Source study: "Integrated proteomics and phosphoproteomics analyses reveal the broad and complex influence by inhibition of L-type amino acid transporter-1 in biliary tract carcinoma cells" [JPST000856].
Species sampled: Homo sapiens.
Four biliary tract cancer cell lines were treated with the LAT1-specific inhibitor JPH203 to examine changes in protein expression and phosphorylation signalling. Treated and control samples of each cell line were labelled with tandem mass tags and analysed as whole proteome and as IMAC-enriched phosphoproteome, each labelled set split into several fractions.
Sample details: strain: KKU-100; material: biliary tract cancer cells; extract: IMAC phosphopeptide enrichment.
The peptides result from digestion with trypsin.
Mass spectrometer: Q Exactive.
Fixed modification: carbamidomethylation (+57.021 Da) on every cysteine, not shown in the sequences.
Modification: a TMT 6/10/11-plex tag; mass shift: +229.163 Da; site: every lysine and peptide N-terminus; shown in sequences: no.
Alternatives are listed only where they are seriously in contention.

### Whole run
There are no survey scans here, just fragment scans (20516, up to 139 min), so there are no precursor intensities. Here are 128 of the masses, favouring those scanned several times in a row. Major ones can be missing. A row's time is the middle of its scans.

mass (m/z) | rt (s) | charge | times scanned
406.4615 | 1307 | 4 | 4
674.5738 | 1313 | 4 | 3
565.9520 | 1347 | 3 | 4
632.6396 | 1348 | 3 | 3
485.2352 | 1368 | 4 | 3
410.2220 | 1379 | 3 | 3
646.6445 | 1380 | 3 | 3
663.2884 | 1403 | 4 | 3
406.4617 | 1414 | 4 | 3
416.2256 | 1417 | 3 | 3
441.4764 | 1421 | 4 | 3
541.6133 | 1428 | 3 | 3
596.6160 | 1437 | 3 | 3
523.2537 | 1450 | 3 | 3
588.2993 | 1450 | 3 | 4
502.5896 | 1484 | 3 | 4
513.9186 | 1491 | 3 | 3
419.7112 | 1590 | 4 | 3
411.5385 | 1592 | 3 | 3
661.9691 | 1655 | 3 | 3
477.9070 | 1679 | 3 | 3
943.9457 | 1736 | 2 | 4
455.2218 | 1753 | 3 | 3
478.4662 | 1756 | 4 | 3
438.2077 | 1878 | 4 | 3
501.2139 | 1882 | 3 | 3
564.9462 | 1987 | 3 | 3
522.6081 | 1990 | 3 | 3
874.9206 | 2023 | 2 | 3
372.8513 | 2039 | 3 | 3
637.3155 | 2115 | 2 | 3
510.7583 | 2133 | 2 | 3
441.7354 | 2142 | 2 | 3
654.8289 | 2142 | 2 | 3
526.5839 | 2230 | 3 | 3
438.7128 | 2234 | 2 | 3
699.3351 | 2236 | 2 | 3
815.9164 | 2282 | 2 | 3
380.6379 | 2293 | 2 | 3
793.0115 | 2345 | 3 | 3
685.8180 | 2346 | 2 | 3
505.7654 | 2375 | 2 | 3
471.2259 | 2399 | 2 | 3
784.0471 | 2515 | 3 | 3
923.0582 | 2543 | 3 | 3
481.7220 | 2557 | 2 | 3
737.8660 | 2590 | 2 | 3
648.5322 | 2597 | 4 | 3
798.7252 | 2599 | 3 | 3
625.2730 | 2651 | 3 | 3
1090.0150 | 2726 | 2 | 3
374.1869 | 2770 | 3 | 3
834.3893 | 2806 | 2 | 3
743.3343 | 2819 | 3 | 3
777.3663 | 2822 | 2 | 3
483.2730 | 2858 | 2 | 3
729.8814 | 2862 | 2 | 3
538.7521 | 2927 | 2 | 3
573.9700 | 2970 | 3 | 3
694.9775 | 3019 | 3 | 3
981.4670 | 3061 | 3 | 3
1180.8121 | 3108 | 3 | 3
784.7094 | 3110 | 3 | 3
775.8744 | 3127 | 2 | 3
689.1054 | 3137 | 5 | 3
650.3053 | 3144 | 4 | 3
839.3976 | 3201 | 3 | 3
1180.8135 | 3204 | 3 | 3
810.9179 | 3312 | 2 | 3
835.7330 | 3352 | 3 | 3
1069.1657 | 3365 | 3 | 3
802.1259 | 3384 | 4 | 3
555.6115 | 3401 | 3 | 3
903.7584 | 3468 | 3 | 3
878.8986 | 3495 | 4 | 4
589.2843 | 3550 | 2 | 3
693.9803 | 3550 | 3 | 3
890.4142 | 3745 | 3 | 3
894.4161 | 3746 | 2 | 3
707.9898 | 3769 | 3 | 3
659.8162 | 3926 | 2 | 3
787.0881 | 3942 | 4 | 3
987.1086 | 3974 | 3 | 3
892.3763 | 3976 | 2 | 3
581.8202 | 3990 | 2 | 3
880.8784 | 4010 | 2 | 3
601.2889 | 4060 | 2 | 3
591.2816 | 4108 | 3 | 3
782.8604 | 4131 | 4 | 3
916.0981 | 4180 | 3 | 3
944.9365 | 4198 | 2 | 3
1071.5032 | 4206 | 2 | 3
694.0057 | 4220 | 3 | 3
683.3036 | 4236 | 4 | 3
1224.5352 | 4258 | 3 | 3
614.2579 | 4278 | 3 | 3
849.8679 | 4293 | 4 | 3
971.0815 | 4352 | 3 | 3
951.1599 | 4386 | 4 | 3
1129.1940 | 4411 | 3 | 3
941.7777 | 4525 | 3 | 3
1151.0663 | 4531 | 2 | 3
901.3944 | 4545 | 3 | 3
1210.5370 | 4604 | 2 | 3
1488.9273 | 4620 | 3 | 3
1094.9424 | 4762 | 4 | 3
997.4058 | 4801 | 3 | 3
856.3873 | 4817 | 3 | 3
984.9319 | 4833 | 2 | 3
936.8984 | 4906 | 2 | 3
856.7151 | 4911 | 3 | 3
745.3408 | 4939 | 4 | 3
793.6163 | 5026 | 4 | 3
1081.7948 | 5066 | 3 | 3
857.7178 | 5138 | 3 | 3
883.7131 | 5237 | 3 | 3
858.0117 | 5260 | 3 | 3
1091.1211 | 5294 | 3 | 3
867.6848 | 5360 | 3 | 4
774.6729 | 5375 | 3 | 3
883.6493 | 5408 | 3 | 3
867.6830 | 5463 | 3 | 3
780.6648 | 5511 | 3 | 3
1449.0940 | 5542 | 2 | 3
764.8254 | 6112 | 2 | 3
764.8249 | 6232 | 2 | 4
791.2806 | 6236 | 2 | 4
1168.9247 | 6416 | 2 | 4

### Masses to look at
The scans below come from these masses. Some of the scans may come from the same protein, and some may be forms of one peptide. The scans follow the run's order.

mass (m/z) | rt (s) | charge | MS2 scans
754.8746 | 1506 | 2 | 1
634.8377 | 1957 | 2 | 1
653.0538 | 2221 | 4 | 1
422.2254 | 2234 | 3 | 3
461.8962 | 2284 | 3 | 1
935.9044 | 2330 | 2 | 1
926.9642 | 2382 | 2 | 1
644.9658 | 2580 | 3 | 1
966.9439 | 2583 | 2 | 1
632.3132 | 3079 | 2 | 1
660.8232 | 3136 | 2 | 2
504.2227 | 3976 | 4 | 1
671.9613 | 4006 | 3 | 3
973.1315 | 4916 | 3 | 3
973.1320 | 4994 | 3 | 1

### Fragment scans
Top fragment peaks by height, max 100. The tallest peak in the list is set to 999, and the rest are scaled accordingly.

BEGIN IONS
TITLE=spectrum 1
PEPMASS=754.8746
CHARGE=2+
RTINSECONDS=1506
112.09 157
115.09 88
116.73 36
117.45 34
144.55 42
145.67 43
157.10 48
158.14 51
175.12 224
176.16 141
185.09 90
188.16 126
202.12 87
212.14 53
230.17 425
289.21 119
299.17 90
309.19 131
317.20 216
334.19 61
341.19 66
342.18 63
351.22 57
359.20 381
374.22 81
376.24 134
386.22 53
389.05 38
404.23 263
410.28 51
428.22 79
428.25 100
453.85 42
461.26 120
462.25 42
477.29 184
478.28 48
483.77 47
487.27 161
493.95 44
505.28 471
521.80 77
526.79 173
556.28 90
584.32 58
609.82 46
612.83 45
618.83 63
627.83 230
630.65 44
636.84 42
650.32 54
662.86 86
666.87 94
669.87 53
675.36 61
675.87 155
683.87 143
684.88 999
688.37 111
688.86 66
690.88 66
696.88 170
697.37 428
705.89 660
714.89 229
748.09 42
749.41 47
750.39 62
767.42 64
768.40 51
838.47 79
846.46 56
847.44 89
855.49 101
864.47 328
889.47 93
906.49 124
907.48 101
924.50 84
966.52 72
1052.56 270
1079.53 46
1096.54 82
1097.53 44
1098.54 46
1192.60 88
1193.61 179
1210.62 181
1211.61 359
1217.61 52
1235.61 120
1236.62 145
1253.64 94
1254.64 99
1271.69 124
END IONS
Peak labels:
- y1 +R, 175.12
- y3 +PS, 359.20
- b1 +S, 317.20
- b2 +S, 404.23
- b3 +T, 505.28
- b6 +PPR, 855.49
- b6(2+), 428.25
- y3-H2O, 341.19
- y3-NH3, 342.18
- y4-H3PO4, 428.22
- y5-H3PO4, 556.28
- y8-H3PO4, 906.49
- b2-H2O, 386.22
- b3-H2O, 487.27
- b4-H2O, 584.32
- b6-NH3, 838.47
- b7-NH3, 966.52
- b8-H3PO4(2+), 526.79
- b10-H3PO4(2+), 618.83
- a1, 289.21
- a2, 376.24
- a3, 477.29
- p-H3PO4(2+), 705.89
- int(PPR), 351.22
- imm. R-NH3, 112.09
- cleaved tag, 230.17
ID: SSTPPRQS[Phospho]PSR
Assignment confidence: secure, 99%
Other candidates: none close

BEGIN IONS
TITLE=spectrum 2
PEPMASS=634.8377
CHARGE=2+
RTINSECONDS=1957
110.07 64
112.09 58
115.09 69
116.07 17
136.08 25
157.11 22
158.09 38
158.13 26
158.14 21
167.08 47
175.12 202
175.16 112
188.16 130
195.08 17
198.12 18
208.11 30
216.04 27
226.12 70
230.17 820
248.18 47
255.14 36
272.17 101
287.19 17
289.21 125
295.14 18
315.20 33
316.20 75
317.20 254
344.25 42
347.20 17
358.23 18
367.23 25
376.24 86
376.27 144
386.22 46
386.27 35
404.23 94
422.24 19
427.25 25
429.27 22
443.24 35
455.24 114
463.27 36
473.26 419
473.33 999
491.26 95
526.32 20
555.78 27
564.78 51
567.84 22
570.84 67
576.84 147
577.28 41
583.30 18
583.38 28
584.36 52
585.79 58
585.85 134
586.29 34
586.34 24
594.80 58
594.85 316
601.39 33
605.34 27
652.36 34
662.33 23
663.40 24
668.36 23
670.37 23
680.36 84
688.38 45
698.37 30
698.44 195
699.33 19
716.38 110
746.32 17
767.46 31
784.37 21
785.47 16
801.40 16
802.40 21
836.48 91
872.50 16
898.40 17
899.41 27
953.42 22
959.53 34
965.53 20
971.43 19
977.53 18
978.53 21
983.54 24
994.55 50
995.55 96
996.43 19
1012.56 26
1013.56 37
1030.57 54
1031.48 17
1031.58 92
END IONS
Peak labels:
- y1 +K, 376.27
- y2 +P, 473.33
- y3 +Q, 601.39
- y4 +P, 698.44
- b1 +S, 317.20
- b2 +S, 404.23
- y3-H2O, 583.38
- y3-NH3, 584.36
- y5-H3PO4, 767.46
- b2-H2O, 386.22
- b3-H3PO4, 473.26
- b5-H3PO4, 698.37
- a1, 289.21
- a2, 376.24
- p-H3PO4(2+), 585.85
- cleaved tag, 230.17
ID: SSS[Phospho]PQPK
Assignment confidence: probable, 95%
Other candidates: SS[Phospho]SPQPK, outside chance, 5%
The site of the modification is ambiguous.

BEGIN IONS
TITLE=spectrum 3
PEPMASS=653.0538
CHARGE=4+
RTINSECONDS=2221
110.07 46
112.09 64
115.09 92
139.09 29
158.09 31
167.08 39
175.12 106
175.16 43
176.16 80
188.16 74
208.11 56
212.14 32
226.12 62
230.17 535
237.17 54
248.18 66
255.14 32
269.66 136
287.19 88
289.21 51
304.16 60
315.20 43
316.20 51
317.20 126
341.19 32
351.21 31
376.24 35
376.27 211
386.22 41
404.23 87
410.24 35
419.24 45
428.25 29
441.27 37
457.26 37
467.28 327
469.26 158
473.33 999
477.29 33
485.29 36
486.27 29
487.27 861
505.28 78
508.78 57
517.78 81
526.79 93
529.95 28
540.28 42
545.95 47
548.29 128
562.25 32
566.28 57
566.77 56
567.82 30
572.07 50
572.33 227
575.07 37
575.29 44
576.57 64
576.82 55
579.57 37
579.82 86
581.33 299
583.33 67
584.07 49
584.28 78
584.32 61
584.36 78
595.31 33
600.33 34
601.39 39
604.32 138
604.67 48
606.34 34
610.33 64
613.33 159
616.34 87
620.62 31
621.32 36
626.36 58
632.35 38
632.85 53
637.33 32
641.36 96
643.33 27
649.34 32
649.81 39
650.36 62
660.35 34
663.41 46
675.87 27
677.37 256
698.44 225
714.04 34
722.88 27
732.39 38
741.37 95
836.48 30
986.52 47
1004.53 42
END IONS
Peak labels:
- y1 +K, 376.27
- y2 +P, 473.33
- y2(2+), 237.17
- y3 +Q, 601.39
- y4 +P, 698.44
- b1 +S, 317.20
- b2 +S, 404.23
- y3-NH3, 584.36
- y10-H3PO4(2+), 641.36
- b2-H2O, 386.22
- b3-H3PO4, 487.27
- b4-H3PO4, 584.32
- b6-H3PO4(2+), 419.24
- b8-H3PO4(2+), 566.77
- a1, 289.21
- a2, 376.24
- int(PSR), 341.19
- int(PPR), 351.21
- imm. R-NH3, 112.09
- cleaved tag, 230.17
ID: SST[Phospho]PPRQS[Phospho]PSRSSS[Phospho]PQPK
Assignment confidence: outside chance, 20%
Other candidates: SSTPPRQS[Phospho]PSRS[Phospho]SS[Phospho]PQPK, outside chance, 15%; SSTPPRQS[Phospho]PSRSS[Phospho]S[Phospho]PQPK, outside chance, 10%; SSTPPRQS[Phospho]PS[Phospho]RSSS[Phospho]PQPK, outside chance, 10%
The site of the modification is ambiguous.

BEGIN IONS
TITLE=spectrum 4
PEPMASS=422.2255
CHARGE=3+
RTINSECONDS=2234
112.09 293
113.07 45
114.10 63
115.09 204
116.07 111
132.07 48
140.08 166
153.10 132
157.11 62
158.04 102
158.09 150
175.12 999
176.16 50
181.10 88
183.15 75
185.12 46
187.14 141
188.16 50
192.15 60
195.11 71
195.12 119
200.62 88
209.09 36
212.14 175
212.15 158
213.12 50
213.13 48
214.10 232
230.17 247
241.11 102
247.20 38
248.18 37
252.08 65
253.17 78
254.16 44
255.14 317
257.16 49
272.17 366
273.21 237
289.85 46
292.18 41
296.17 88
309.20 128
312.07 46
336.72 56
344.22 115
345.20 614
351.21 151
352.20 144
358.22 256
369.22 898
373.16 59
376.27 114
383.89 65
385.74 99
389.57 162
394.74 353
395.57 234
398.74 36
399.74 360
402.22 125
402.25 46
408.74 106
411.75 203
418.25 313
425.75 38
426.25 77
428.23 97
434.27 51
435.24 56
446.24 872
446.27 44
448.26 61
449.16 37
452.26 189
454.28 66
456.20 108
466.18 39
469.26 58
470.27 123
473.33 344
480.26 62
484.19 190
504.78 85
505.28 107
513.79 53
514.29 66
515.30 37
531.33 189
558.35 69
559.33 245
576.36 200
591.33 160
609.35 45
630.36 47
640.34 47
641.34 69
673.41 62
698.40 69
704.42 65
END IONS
Peak labels:
- y1 +R, 175.12
- y2 +P, 272.17
- y3 +P, 369.22
- y3(2+), 185.12
- b1 +D, 345.20
- b2 +T, 446.24
- b3 +L, 559.33
- b4(2+) +R, 358.22
- y1-H2O, 157.11
- y1-NH3, 158.09
- y2-H2O, 254.16
- y2-NH3, 255.14
- y3-H2O, 351.21
- y3-NH3, 352.20
- y4-H3PO4, 452.26
- y7-H3PO4(2+), 411.75
- b2-H2O, 428.23
- b4-NH3, 698.40
- b5-H3PO4(2+), 399.74
- b6-H3PO4(2+), 448.26
- a2, 418.25
- a3, 531.33
- p-H3PO4(3+), 389.57
- int(PP), 195.11
- imm. R-NH3, 112.09
- cleaved tag, 230.17
ID: DTLRT[Phospho]PPR
Assignment confidence: secure, 99%
Other candidates: none close

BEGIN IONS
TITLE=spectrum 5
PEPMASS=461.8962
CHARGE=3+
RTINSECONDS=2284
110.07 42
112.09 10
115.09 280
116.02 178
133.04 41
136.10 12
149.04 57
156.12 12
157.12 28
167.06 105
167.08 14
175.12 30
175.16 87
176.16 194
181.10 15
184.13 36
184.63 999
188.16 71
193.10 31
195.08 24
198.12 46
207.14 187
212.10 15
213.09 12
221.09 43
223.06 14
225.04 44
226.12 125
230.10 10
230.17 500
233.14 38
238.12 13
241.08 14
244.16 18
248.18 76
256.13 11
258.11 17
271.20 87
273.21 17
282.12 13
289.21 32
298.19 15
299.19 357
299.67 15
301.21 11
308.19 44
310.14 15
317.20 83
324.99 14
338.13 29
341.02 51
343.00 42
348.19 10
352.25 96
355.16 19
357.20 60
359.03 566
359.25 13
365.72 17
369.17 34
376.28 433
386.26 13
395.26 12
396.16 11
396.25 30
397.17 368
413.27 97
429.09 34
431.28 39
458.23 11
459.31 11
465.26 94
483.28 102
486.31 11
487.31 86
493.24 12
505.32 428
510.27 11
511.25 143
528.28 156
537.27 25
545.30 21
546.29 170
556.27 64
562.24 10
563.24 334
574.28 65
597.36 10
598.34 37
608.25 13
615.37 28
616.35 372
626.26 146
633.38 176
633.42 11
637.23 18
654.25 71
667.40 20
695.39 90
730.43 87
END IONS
Peak labels:
- y1 +K, 376.28
- y2 +E, 505.32
- y3 +Q, 633.38
- y4 +P, 730.43
- y4(2+), 365.72
- b1 +S[Phospho], 397.17
- b3 +PC, 654.25
- y1-NH3, 359.25
- y2-H2O, 487.31
- y2-H2O(2+), 244.16
- y3-H2O, 615.37
- y3-NH3, 616.35
- y3-H2O(2+), 308.19
- y4-NH3(2+), 357.20
- b2-H3PO4, 396.25
- b3-H3PO4, 556.27
- a1, 369.17
- a3, 626.26
- int(PQE), 355.16
- imm. C(cam), 133.04
- cleaved tag, 230.17
ID: S[Phospho]PCPQEK
Assignment confidence: secure, 99%
Other candidates: none close

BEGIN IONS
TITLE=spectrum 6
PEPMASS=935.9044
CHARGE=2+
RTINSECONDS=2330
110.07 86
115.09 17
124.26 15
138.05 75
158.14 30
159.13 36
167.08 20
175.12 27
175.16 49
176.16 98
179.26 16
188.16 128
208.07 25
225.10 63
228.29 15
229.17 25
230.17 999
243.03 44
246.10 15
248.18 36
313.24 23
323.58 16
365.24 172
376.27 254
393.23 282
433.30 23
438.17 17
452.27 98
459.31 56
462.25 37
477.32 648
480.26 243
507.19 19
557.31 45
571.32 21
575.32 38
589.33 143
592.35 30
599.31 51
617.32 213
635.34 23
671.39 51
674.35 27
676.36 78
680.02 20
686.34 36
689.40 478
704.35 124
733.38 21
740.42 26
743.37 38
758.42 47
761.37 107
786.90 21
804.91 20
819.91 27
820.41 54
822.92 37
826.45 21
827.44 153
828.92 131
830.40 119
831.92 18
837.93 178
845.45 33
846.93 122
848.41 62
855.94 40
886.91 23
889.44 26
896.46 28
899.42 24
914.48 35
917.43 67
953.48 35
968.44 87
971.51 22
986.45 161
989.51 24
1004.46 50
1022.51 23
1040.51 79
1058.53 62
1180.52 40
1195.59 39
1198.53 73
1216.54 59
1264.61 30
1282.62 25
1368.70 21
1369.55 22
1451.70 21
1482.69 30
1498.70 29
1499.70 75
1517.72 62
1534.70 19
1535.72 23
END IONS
Peak labels:
- y1 +K, 376.27
- y2 +T, 477.32
- y3 +D, 592.35
- y4 +P, 689.40
- b1 +Y, 393.23
- b2 +S, 480.26
- b3 +H, 617.32
- b4 +S, 704.35
- b5 +G, 761.37
- y2-H2O, 459.31
- y3-NH3, 575.32
- y4-H2O, 671.39
- y5-H3PO4, 758.42
- y6-H3PO4, 845.45
- b2-H2O, 462.25
- b3-H2O, 599.31
- b4-H2O, 686.34
- b5-H2O, 743.37
- b6-H3PO4, 830.40
- b7-H3PO4, 917.43
- a1, 365.24
- a2, 452.27
- a3, 589.33
- a4, 676.36
- a5, 733.38
- p-H3PO4(2+), 886.91
- int(SH), 225.10
- imm. H, 110.07
- cleaved tag, 230.17
ID: YSHSGS[Phospho]SS[Phospho]PDTK
Assignment confidence: uncertain, 50%
Other candidates: YSHSGSS[Phospho]S[Phospho]PDTK, uncertain, 45%
The site of the modification is ambiguous.

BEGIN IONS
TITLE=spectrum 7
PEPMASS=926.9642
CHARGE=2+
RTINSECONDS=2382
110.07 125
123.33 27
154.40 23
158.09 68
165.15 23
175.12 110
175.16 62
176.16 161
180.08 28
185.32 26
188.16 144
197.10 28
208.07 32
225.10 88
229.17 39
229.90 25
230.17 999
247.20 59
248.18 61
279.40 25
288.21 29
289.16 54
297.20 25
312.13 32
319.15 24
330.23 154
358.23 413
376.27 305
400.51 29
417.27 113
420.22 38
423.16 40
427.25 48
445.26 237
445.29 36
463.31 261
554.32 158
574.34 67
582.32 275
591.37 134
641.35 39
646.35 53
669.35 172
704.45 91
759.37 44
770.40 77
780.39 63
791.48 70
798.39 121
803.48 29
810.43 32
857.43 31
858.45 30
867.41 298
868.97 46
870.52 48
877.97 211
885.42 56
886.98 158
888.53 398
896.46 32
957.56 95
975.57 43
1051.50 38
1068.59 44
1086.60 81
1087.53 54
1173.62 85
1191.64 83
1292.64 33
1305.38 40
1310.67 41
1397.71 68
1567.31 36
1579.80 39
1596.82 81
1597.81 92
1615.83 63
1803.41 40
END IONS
Peak labels:
- y1 +K, 376.27
- y2 +S, 463.31
- y3 +Q, 591.37
- y4 +L, 704.45
- y5 +S, 791.48
- y6 +P, 888.53
- b1 +Q, 358.23
- b2 +S, 445.26
- b3 +H, 582.32
- b4 +S, 669.35
- b5 +E, 798.39
- y2-H2O, 445.29
- y3-NH3, 574.34
- y6-H2O, 870.52
- y7-H3PO4, 957.56
- y8-H3PO4, 1086.60
- y9-H3PO4, 1173.62
- b2-H2O, 427.25
- b5-H2O, 780.39
- b6-H3PO4, 867.41
- b8-H3PO4, 1051.50
- b10-H3PO4, 1292.64
- a1, 330.23
- a2, 417.27
- a3, 554.32
- a4, 641.35
- a5, 770.40
- p-H3PO4(2+), 877.97
- int(SH-CO), 197.10
- int(SH), 225.10
- int(SHS), 312.13
- imm. H, 110.07
- cleaved tag, 230.17
ID: QSHSES[Phospho]PSLQSK
Assignment confidence: secure, 98%
Other candidates: none close

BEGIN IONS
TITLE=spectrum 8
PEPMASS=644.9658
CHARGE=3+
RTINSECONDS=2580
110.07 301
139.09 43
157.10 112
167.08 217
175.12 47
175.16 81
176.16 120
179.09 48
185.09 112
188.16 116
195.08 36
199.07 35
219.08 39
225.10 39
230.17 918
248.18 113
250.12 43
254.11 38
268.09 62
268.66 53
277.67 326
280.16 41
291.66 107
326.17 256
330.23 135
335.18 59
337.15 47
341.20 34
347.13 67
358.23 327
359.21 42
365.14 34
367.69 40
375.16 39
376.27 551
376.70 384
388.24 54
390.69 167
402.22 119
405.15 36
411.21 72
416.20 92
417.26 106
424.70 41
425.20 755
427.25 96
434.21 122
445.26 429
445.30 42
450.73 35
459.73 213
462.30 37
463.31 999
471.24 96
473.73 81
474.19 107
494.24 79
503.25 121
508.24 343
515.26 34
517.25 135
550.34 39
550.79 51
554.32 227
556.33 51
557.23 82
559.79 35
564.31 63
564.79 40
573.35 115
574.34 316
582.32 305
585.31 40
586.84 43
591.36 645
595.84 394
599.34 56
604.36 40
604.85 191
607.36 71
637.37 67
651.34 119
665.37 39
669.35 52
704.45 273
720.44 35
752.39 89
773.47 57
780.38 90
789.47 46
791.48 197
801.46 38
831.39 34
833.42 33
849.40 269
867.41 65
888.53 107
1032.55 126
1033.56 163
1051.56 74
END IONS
Compared with scan 7, the neutral mass is about 79.96 Da heavier. The peaks in common include scan 7's b2, b3, y1, y2, y3, y4, y5 and y6.
Peak labels:
- y1 +K, 376.27
- y2 +S, 463.31
- y3 +Q, 591.36
- y4 +L, 704.45
- y5 +S, 791.48
- y6 +P, 888.53
- b1 +Q, 358.23
- b2 +S, 445.26
- b3 +H, 582.32
- b3(2+), 291.66
- b4(2+) +S[Phospho], 375.16
- y2-H2O, 445.30
- y3-H2O, 573.35
- y3-NH3, 574.34
- y5-H2O, 773.47
- b2-H2O, 427.25
- b3-H2O, 564.31
- b4-H3PO4, 651.34
- b4-H3PO4(2+), 326.17
- b5-H3PO4, 780.38
- b5-H3PO4(2+), 390.69
- b6-H3PO4(2+), 474.19
- a1, 330.23
- a2, 417.26
- a3, 554.32
- int(PS-CO), 157.10
- int(PS-H2O), 167.08
- int(PS), 185.09
- int(SH), 225.10
- imm. H, 110.07
- cleaved tag, 230.17
ID: QSHS[Phospho]ES[Phospho]PSLQSK
Assignment confidence: secure, 98%
Other candidates: none close

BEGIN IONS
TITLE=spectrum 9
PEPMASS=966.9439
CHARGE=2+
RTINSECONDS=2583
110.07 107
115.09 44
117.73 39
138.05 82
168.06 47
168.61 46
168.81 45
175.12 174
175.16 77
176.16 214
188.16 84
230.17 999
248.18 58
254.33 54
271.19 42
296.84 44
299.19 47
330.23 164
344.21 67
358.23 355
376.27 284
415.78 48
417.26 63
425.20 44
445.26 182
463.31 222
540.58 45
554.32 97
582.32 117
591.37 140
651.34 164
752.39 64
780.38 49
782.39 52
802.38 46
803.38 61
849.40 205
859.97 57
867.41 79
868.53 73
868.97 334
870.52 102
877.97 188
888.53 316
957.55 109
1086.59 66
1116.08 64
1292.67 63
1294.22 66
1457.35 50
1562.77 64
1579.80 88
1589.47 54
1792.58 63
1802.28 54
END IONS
Same neutral mass as scan 8, at another charge and at about the same time. The peaks in common include that scan's b1, b2, b3, y1, y2, y3 and y6.
Peak labels:
- y1 +K, 376.27
- y2 +S, 463.31
- y3 +Q, 591.37
- y6 +PSL, 888.53
- b1 +Q, 358.23
- b2 +S, 445.26
- b3 +H, 582.32
- y6-H2O, 870.52
- y7-H3PO4, 957.55
- y8-H3PO4, 1086.59
- b4-H3PO4, 651.34
- b5-H3PO4, 780.38
- a1, 330.23
- a2, 417.26
- a3, 554.32
- imm. H, 110.07
- cleaved tag, 230.17
ID: QSHS[Phospho]ES[Phospho]PSLQSK
Assignment confidence: probable, 85%
Other candidates: QSHS[Phospho]ESPS[Phospho]LQSK, outside chance, 10%
The site of the modification is ambiguous.

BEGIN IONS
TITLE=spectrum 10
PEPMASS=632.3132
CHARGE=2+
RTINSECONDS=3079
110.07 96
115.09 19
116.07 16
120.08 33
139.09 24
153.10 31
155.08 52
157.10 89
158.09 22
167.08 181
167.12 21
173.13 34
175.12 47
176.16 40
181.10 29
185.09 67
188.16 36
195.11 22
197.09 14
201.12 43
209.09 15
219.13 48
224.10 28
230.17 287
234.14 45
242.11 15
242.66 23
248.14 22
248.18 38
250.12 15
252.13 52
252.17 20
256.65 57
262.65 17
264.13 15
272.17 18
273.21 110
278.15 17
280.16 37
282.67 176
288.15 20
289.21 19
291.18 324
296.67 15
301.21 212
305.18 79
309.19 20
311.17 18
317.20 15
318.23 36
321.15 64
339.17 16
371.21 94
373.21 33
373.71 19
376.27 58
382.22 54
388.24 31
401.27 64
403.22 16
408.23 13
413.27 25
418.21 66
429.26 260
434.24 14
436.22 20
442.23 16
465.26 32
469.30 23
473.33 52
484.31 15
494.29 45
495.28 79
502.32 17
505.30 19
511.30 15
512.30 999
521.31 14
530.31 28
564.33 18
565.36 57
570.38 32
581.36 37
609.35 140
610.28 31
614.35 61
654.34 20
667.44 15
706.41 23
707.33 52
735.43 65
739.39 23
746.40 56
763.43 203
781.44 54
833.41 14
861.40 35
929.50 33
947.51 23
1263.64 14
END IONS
Peak labels:
- y2 +LS, 219.13
- y4 +PS, 403.22
- y7 +PPG, 654.34
- b1 +A, 301.21
- b2 +Q, 429.26
- b3 +T[Phospho], 610.28
- b4 +P, 707.33
- b6 +PG, 861.40
- y2-H2O, 201.12
- y3-H2O, 288.15
- y5-H2O, 442.23
- b3-H3PO4, 512.30
- b4-H3PO4, 609.35
- b5-H3PO4, 706.41
- b6-H3PO4, 763.43
- b8-H3PO4, 947.51
- a1, 273.21
- a2, 401.27
- a6, 833.41
- int(GPS-H2O), 224.10
- int(GPS), 242.11
- int(PPG), 252.13
- int(PGPS), 339.17
- int(PPGPS), 436.22
- cleaved tag, 230.17
ID: AQT[Phospho]PPGPSLS
Assignment confidence: secure, 99%
Other candidates: none close

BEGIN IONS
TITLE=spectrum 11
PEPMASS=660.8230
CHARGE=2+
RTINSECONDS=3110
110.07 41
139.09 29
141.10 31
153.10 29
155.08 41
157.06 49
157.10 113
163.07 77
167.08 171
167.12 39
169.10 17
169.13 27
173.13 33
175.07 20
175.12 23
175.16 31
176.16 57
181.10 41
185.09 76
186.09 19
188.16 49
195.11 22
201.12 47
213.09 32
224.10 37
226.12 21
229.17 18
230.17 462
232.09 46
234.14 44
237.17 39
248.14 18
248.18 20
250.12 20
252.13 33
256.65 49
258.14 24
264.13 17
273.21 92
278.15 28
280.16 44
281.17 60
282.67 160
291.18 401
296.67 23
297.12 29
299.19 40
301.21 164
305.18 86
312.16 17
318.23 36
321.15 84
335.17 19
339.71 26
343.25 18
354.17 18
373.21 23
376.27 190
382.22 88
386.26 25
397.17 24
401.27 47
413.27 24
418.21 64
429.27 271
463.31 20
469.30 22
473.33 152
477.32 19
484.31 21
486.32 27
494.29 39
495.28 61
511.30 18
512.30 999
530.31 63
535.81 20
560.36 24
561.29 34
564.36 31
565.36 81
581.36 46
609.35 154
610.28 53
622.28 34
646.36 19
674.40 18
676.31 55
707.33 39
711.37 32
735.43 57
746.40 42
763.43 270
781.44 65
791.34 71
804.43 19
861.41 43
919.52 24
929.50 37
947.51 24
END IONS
Relative to scan 10, the neutral mass is about 57.02 Da heavier. Shared peaks include that scan's b1, b2, b3, b4 and b6. Shifted by that mass: that scan's y7 to 711.37 (y8 here).
Peak labels:
- y2 +SG, 163.07
- y8, 711.37
- b1 +A, 301.21
- b2 +Q, 429.27
- b3 +T[Phospho], 610.28
- b4 +P, 707.33
- b6 +PG, 861.41
- y3-H2O, 258.14
- b3-H3PO4, 512.30
- b4-H3PO4, 609.35
- b6-H3PO4, 763.43
- b8-H3PO4, 947.51
- a1, 273.21
- a2, 401.27
- int(PPG), 252.13
- cleaved tag, 230.17
ID: AQT[Phospho]PPGPSLSG
Assignment confidence: secure, 99%
Other candidates: none close

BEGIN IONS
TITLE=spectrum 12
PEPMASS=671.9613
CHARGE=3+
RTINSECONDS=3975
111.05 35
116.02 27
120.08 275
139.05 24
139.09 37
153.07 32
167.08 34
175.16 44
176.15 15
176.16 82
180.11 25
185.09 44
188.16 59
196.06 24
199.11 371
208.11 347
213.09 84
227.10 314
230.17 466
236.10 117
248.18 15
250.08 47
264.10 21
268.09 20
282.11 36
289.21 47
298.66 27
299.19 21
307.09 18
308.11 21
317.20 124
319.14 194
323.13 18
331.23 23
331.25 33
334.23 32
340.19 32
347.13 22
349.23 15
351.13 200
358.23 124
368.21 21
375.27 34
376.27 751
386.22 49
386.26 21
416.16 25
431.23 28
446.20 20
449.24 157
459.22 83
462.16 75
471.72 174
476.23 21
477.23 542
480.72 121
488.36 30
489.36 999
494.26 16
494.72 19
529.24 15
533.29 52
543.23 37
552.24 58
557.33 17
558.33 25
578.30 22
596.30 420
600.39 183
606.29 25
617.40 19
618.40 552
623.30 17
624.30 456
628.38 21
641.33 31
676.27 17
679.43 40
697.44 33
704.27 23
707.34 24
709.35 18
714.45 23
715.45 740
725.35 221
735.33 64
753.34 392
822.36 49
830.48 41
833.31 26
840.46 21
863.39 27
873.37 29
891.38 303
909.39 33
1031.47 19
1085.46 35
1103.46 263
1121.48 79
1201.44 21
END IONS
Peak labels:
- y1 +K, 376.27
- y2 +L, 489.36
- y3 +E, 618.40
- y4 +P, 715.45
- y4(2+), 358.23
- y5 +D, 830.48
- b1 +S, 317.20
- b2 +C, 477.23
- b3 +F, 624.30
- b4 +E, 753.34
- y3-H2O, 600.39
- y4-H2O, 697.44
- y4-H2O(2+), 349.23
- b2-H2O, 459.22
- b3-H2O, 606.29
- b4-H2O, 735.33
- b5-H3PO4, 822.36
- b8-H3PO4, 1201.44
- a1, 289.21
- a2, 449.24
- a3, 596.30
- a4, 725.35
- int(PD-CO), 185.09
- int(PE-CO), 199.11
- int(PD), 213.09
- int(PE), 227.10
- int(CF), 308.11
- int(PEL), 340.19
- imm. F, 120.08
- cleaved tag, 230.17
ID: SCFES[Phospho]S[Phospho]PDPELK
Assignment confidence: secure, 99%
Other candidates: none close

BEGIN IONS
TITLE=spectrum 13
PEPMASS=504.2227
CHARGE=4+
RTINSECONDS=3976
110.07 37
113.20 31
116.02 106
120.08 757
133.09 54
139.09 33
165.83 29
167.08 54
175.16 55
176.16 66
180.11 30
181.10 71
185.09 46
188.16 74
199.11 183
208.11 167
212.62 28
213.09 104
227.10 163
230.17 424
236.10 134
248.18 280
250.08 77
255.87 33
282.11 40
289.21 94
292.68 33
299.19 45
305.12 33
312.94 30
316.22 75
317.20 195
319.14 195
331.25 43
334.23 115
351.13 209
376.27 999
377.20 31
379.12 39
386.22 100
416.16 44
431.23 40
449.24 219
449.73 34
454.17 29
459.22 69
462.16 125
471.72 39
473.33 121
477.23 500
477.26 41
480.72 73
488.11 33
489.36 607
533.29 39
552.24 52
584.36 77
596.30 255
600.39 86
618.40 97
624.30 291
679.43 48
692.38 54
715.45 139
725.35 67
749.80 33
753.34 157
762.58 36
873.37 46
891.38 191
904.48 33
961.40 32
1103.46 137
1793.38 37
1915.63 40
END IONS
The same neutral mass as scan 12, at another charge and at about the same time. Recurring here: that scan's b1, b2, b3, b4, y1, y2, y3 and y4.
Peak labels:
- y1 +K, 376.27
- y2 +L, 489.36
- y3 +E, 618.40
- y4 +P, 715.45
- b1 +S, 317.20
- b2 +C, 477.23
- b3 +F, 624.30
- b4 +E, 753.34
- y3-H2O, 600.39
- b2-H2O, 459.22
- a1, 289.21
- a2, 449.24
- a3, 596.30
- a4, 725.35
- int(PD-CO), 185.09
- int(PE-CO), 199.11
- int(PD), 213.09
- int(PE), 227.10
- imm. F, 120.08
- cleaved tag, 230.17
ID: SCFES[Phospho]S[Phospho]PDPELK
Assignment confidence: secure, 99%
Other candidates: none close

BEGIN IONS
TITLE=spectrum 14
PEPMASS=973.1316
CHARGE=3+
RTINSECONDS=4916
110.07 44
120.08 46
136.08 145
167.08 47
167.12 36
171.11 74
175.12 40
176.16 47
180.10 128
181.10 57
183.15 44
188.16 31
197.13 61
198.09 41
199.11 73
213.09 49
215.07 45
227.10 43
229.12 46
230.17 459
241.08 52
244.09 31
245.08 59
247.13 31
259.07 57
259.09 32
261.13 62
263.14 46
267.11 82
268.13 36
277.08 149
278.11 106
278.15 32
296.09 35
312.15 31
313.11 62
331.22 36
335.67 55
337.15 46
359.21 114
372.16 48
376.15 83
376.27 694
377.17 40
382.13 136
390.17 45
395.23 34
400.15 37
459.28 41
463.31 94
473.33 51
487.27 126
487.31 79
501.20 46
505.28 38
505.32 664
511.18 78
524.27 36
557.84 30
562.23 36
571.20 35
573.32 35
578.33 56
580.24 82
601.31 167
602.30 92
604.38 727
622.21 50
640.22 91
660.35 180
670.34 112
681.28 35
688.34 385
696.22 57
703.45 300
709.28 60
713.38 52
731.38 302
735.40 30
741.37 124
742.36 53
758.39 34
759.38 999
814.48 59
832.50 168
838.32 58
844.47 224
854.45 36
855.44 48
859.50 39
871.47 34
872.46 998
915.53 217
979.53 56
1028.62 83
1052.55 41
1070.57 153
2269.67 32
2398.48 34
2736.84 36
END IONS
Peak labels:
- y1 +K, 376.27
- y2 +E, 505.32
- y3 +V, 604.38
- y4 +V, 703.45
- y5 +E, 832.50
- y6 +M[Oxidation], 979.53
- b1 +E, 359.21
- b2 +Q, 487.27
- b3 +N, 601.31
- b4 +S, 688.34
- b5 +A, 759.38
- b6 +L, 872.46
- b8 +PT, 1070.57
- y2-H2O, 487.31
- y5-H2O, 814.48
- y6-CH4SO, 915.53
- y7-CH4SO, 1028.62
- b4-H2O, 670.34
- b5-H2O, 741.37
- b6-H2O, 854.45
- b6-NH3, 855.44
- b8-H2O, 1052.55
- a1, 331.22
- a2, 459.28
- a3, 573.32
- a4, 660.35
- a5, 731.38
- a6, 844.47
- int(PT-CO), 171.11
- int(PT-H2O), 181.10
- int(PT), 199.11
- int(EV), 229.12
- int(EE-H2O), 241.08
- int(QD), 244.09
- int(DE), 245.08
- int(M[Oxidation]E-H2O), 259.07
- int(EE), 259.09
- int(LM[Oxidation]), 261.13
- int(M[Oxidation]E), 277.08
- int(ELM[Oxidation]-H2O), 372.16
- int(M[Oxidation]EV), 376.15
- int(ELM[Oxidation]), 390.17
- int(PTSS[Phospho]QD), 696.22
- cleaved tag, 230.17
ID: EQNSALPTSS[Phospho]QDEELM[Oxidation]EVVEK
Assignment confidence: uncertain, 55%
Other candidates: EQNSALPTS[Phospho]SQDEELM[Oxidation]EVVEK, uncertain, 40%
The site of the modification is ambiguous.

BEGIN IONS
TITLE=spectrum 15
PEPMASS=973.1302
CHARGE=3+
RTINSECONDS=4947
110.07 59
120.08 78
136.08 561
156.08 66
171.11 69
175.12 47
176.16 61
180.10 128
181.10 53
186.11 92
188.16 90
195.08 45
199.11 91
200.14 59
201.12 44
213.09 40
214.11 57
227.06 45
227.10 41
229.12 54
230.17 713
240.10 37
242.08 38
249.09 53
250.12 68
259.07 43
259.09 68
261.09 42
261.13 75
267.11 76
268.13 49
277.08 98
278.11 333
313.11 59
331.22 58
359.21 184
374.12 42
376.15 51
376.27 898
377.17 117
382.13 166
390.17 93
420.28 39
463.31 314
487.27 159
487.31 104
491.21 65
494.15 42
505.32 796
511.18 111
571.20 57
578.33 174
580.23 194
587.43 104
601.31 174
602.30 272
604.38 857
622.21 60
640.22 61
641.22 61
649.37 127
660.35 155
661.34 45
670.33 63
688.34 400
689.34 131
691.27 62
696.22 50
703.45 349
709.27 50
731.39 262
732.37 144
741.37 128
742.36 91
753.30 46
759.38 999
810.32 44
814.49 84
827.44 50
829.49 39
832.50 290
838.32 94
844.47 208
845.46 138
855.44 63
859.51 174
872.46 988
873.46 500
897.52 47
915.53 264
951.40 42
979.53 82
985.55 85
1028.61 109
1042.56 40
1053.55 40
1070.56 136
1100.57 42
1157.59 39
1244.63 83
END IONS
Peak labels:
- y1 +K, 376.27
- y2 +E, 505.32
- y3 +V, 604.38
- y4 +V, 703.45
- y5 +E, 832.50
- y6 +M[Oxidation], 979.53
- b1 +E, 359.21
- b2 +Q, 487.27
- b3 +N, 601.31
- b4 +S, 688.34
- b5 +A, 759.38
- b6 +L, 872.46
- b8 +PT, 1070.56
- b9 +S, 1157.59
- y2-H2O, 487.31
- y5-H2O, 814.49
- y6-CH4SO, 915.53
- y7-CH4SO, 1028.61
- b4-H2O, 670.33
- b5-H2O, 741.37
- b5-NH3, 742.36
- b6-NH3, 855.44
- b8-NH3, 1053.55
- a1, 331.22
- a4, 660.35
- a5, 731.39
- a6, 844.47
- int(PT-CO), 171.11
- int(PT-H2O), 181.10
- int(PT), 199.11
- int(EV-CO), 201.12
- int(EV), 229.12
- int(M[Oxidation]E-CO), 249.09
- int(M[Oxidation]E-H2O), 259.07
- int(EE), 259.09
- int(LM[Oxidation]), 261.13
- int(M[Oxidation]E), 277.08
- int(DEE), 374.12
- int(M[Oxidation]EV), 376.15
- int(ELM[Oxidation]), 390.17
- int(PTSS[Phospho]QD), 696.22
- cleaved tag, 230.17
ID: EQNSALPTSS[Phospho]QDEELM[Oxidation]EVVEK
Assignment confidence: favoured, 75%
Other candidates: EQNSALPTS[Phospho]SQDEELM[Oxidation]EVVEK, outside chance, 20%
The site of the modification is ambiguous.

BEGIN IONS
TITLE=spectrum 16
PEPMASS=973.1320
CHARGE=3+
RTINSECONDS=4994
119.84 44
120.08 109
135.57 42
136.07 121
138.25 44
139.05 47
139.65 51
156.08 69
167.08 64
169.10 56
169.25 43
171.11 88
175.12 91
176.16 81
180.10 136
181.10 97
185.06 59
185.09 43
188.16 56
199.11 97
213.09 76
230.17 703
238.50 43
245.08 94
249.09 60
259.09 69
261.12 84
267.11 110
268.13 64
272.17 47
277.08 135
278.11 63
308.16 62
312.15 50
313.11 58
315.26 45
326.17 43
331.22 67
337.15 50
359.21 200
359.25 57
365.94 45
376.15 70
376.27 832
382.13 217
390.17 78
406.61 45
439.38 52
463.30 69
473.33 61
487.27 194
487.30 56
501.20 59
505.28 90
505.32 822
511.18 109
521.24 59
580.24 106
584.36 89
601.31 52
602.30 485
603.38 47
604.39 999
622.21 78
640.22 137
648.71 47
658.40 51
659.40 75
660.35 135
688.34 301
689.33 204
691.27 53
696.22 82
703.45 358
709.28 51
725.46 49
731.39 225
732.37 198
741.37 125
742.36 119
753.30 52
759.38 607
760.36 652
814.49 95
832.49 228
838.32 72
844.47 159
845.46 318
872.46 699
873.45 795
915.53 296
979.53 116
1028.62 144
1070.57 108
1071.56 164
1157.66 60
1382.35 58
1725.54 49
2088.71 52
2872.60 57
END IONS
Peak labels:
- y1 +K, 376.27
- y2 +E, 505.32
- y3 +V, 604.39
- y4 +V, 703.45
- y5 +E, 832.49
- y6 +M[Oxidation], 979.53
- b1 +E, 359.21
- b2 +Q, 487.27
- b3 +N, 601.31
- b4 +S, 688.34
- b5 +A, 759.38
- b6 +L, 872.46
- b8 +PT, 1070.57
- y1-NH3, 359.25
- y2-H2O, 487.30
- y5-H2O, 814.49
- y6-CH4SO, 915.53
- y7-CH4SO, 1028.62
- y8-CH4SO, 1157.66
- b5-H2O, 741.37
- b5-NH3, 742.36
- a1, 331.22
- a4, 660.35
- a5, 731.39
- a6, 844.47
- int(M[Oxidation]EV), 376.15
- int(ELM[Oxidation]), 390.17
- int(PTS[Phospho]SQD), 696.22
- cleaved tag, 230.17
ID: EQNSALPTS[Phospho]SQDEELM[Oxidation]EVVEK
Assignment confidence: uncertain, 55%
Other candidates: EQNSALPTSS[Phospho]QDEELM[Oxidation]EVVEK, uncertain, 40%
The site of the modification is ambiguous.

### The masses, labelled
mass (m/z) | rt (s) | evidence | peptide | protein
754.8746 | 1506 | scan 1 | SSTPPRQS[Phospho]PSR | SRRM2
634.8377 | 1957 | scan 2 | SSS[Phospho]PQPK (site uncertain) | SRRM2 (or a close relative)
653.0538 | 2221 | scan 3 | SST[Phospho]PPRQS[Phospho]PSRSSS[Phospho]PQPK (only a guess) | SRRM2, if the peptide is right
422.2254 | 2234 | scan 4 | DTLRT[Phospho]PPR | SRRM2
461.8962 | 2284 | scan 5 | S[Phospho]PCPQEK | SRRM2
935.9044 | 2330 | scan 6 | YSHSGS[Phospho]SS[Phospho]PDTK (site uncertain) | SRRM2
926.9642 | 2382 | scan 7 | QSHSES[Phospho]PSLQSK | SRRM2
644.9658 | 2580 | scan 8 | QSHS[Phospho]ES[Phospho]PSLQSK | SRRM2
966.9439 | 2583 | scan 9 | QSHS[Phospho]ES[Phospho]PSLQSK (site uncertain) | SRRM2
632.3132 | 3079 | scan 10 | AQT[Phospho]PPGPSLS | SRRM2
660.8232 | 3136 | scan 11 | AQT[Phospho]PPGPSLSG | SRRM2
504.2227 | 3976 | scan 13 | SCFES[Phospho]S[Phospho]PDPELK | SRRM2
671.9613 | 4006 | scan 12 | SCFES[Phospho]S[Phospho]PDPELK | SRRM2
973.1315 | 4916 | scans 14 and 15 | EQNSALPTSS[Phospho]QDEELM[Oxidation]EVVEK (site uncertain) | SRRM2
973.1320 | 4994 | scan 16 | EQNSALPTS[Phospho]SQDEELM[Oxidation]EVVEK (site uncertain) | SRRM2

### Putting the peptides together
- Scans 1, 2, 4, 5, 6, 7, 8, 9, 10, 11, 12, 13, 14, 15 and 16: 10 peptides of Serine/arginine repetitive matrix protein 2 (SRRM2, Q9UQ35). These scans cover residues 871-882, 901-918, 967-978, 1001-1011, 1014-1020, 1078-1089, 1204-1211 and 1224-1244 of its 2752 residues. 1 of the peptides could also come from a close relative. Scan 3 may belong here too.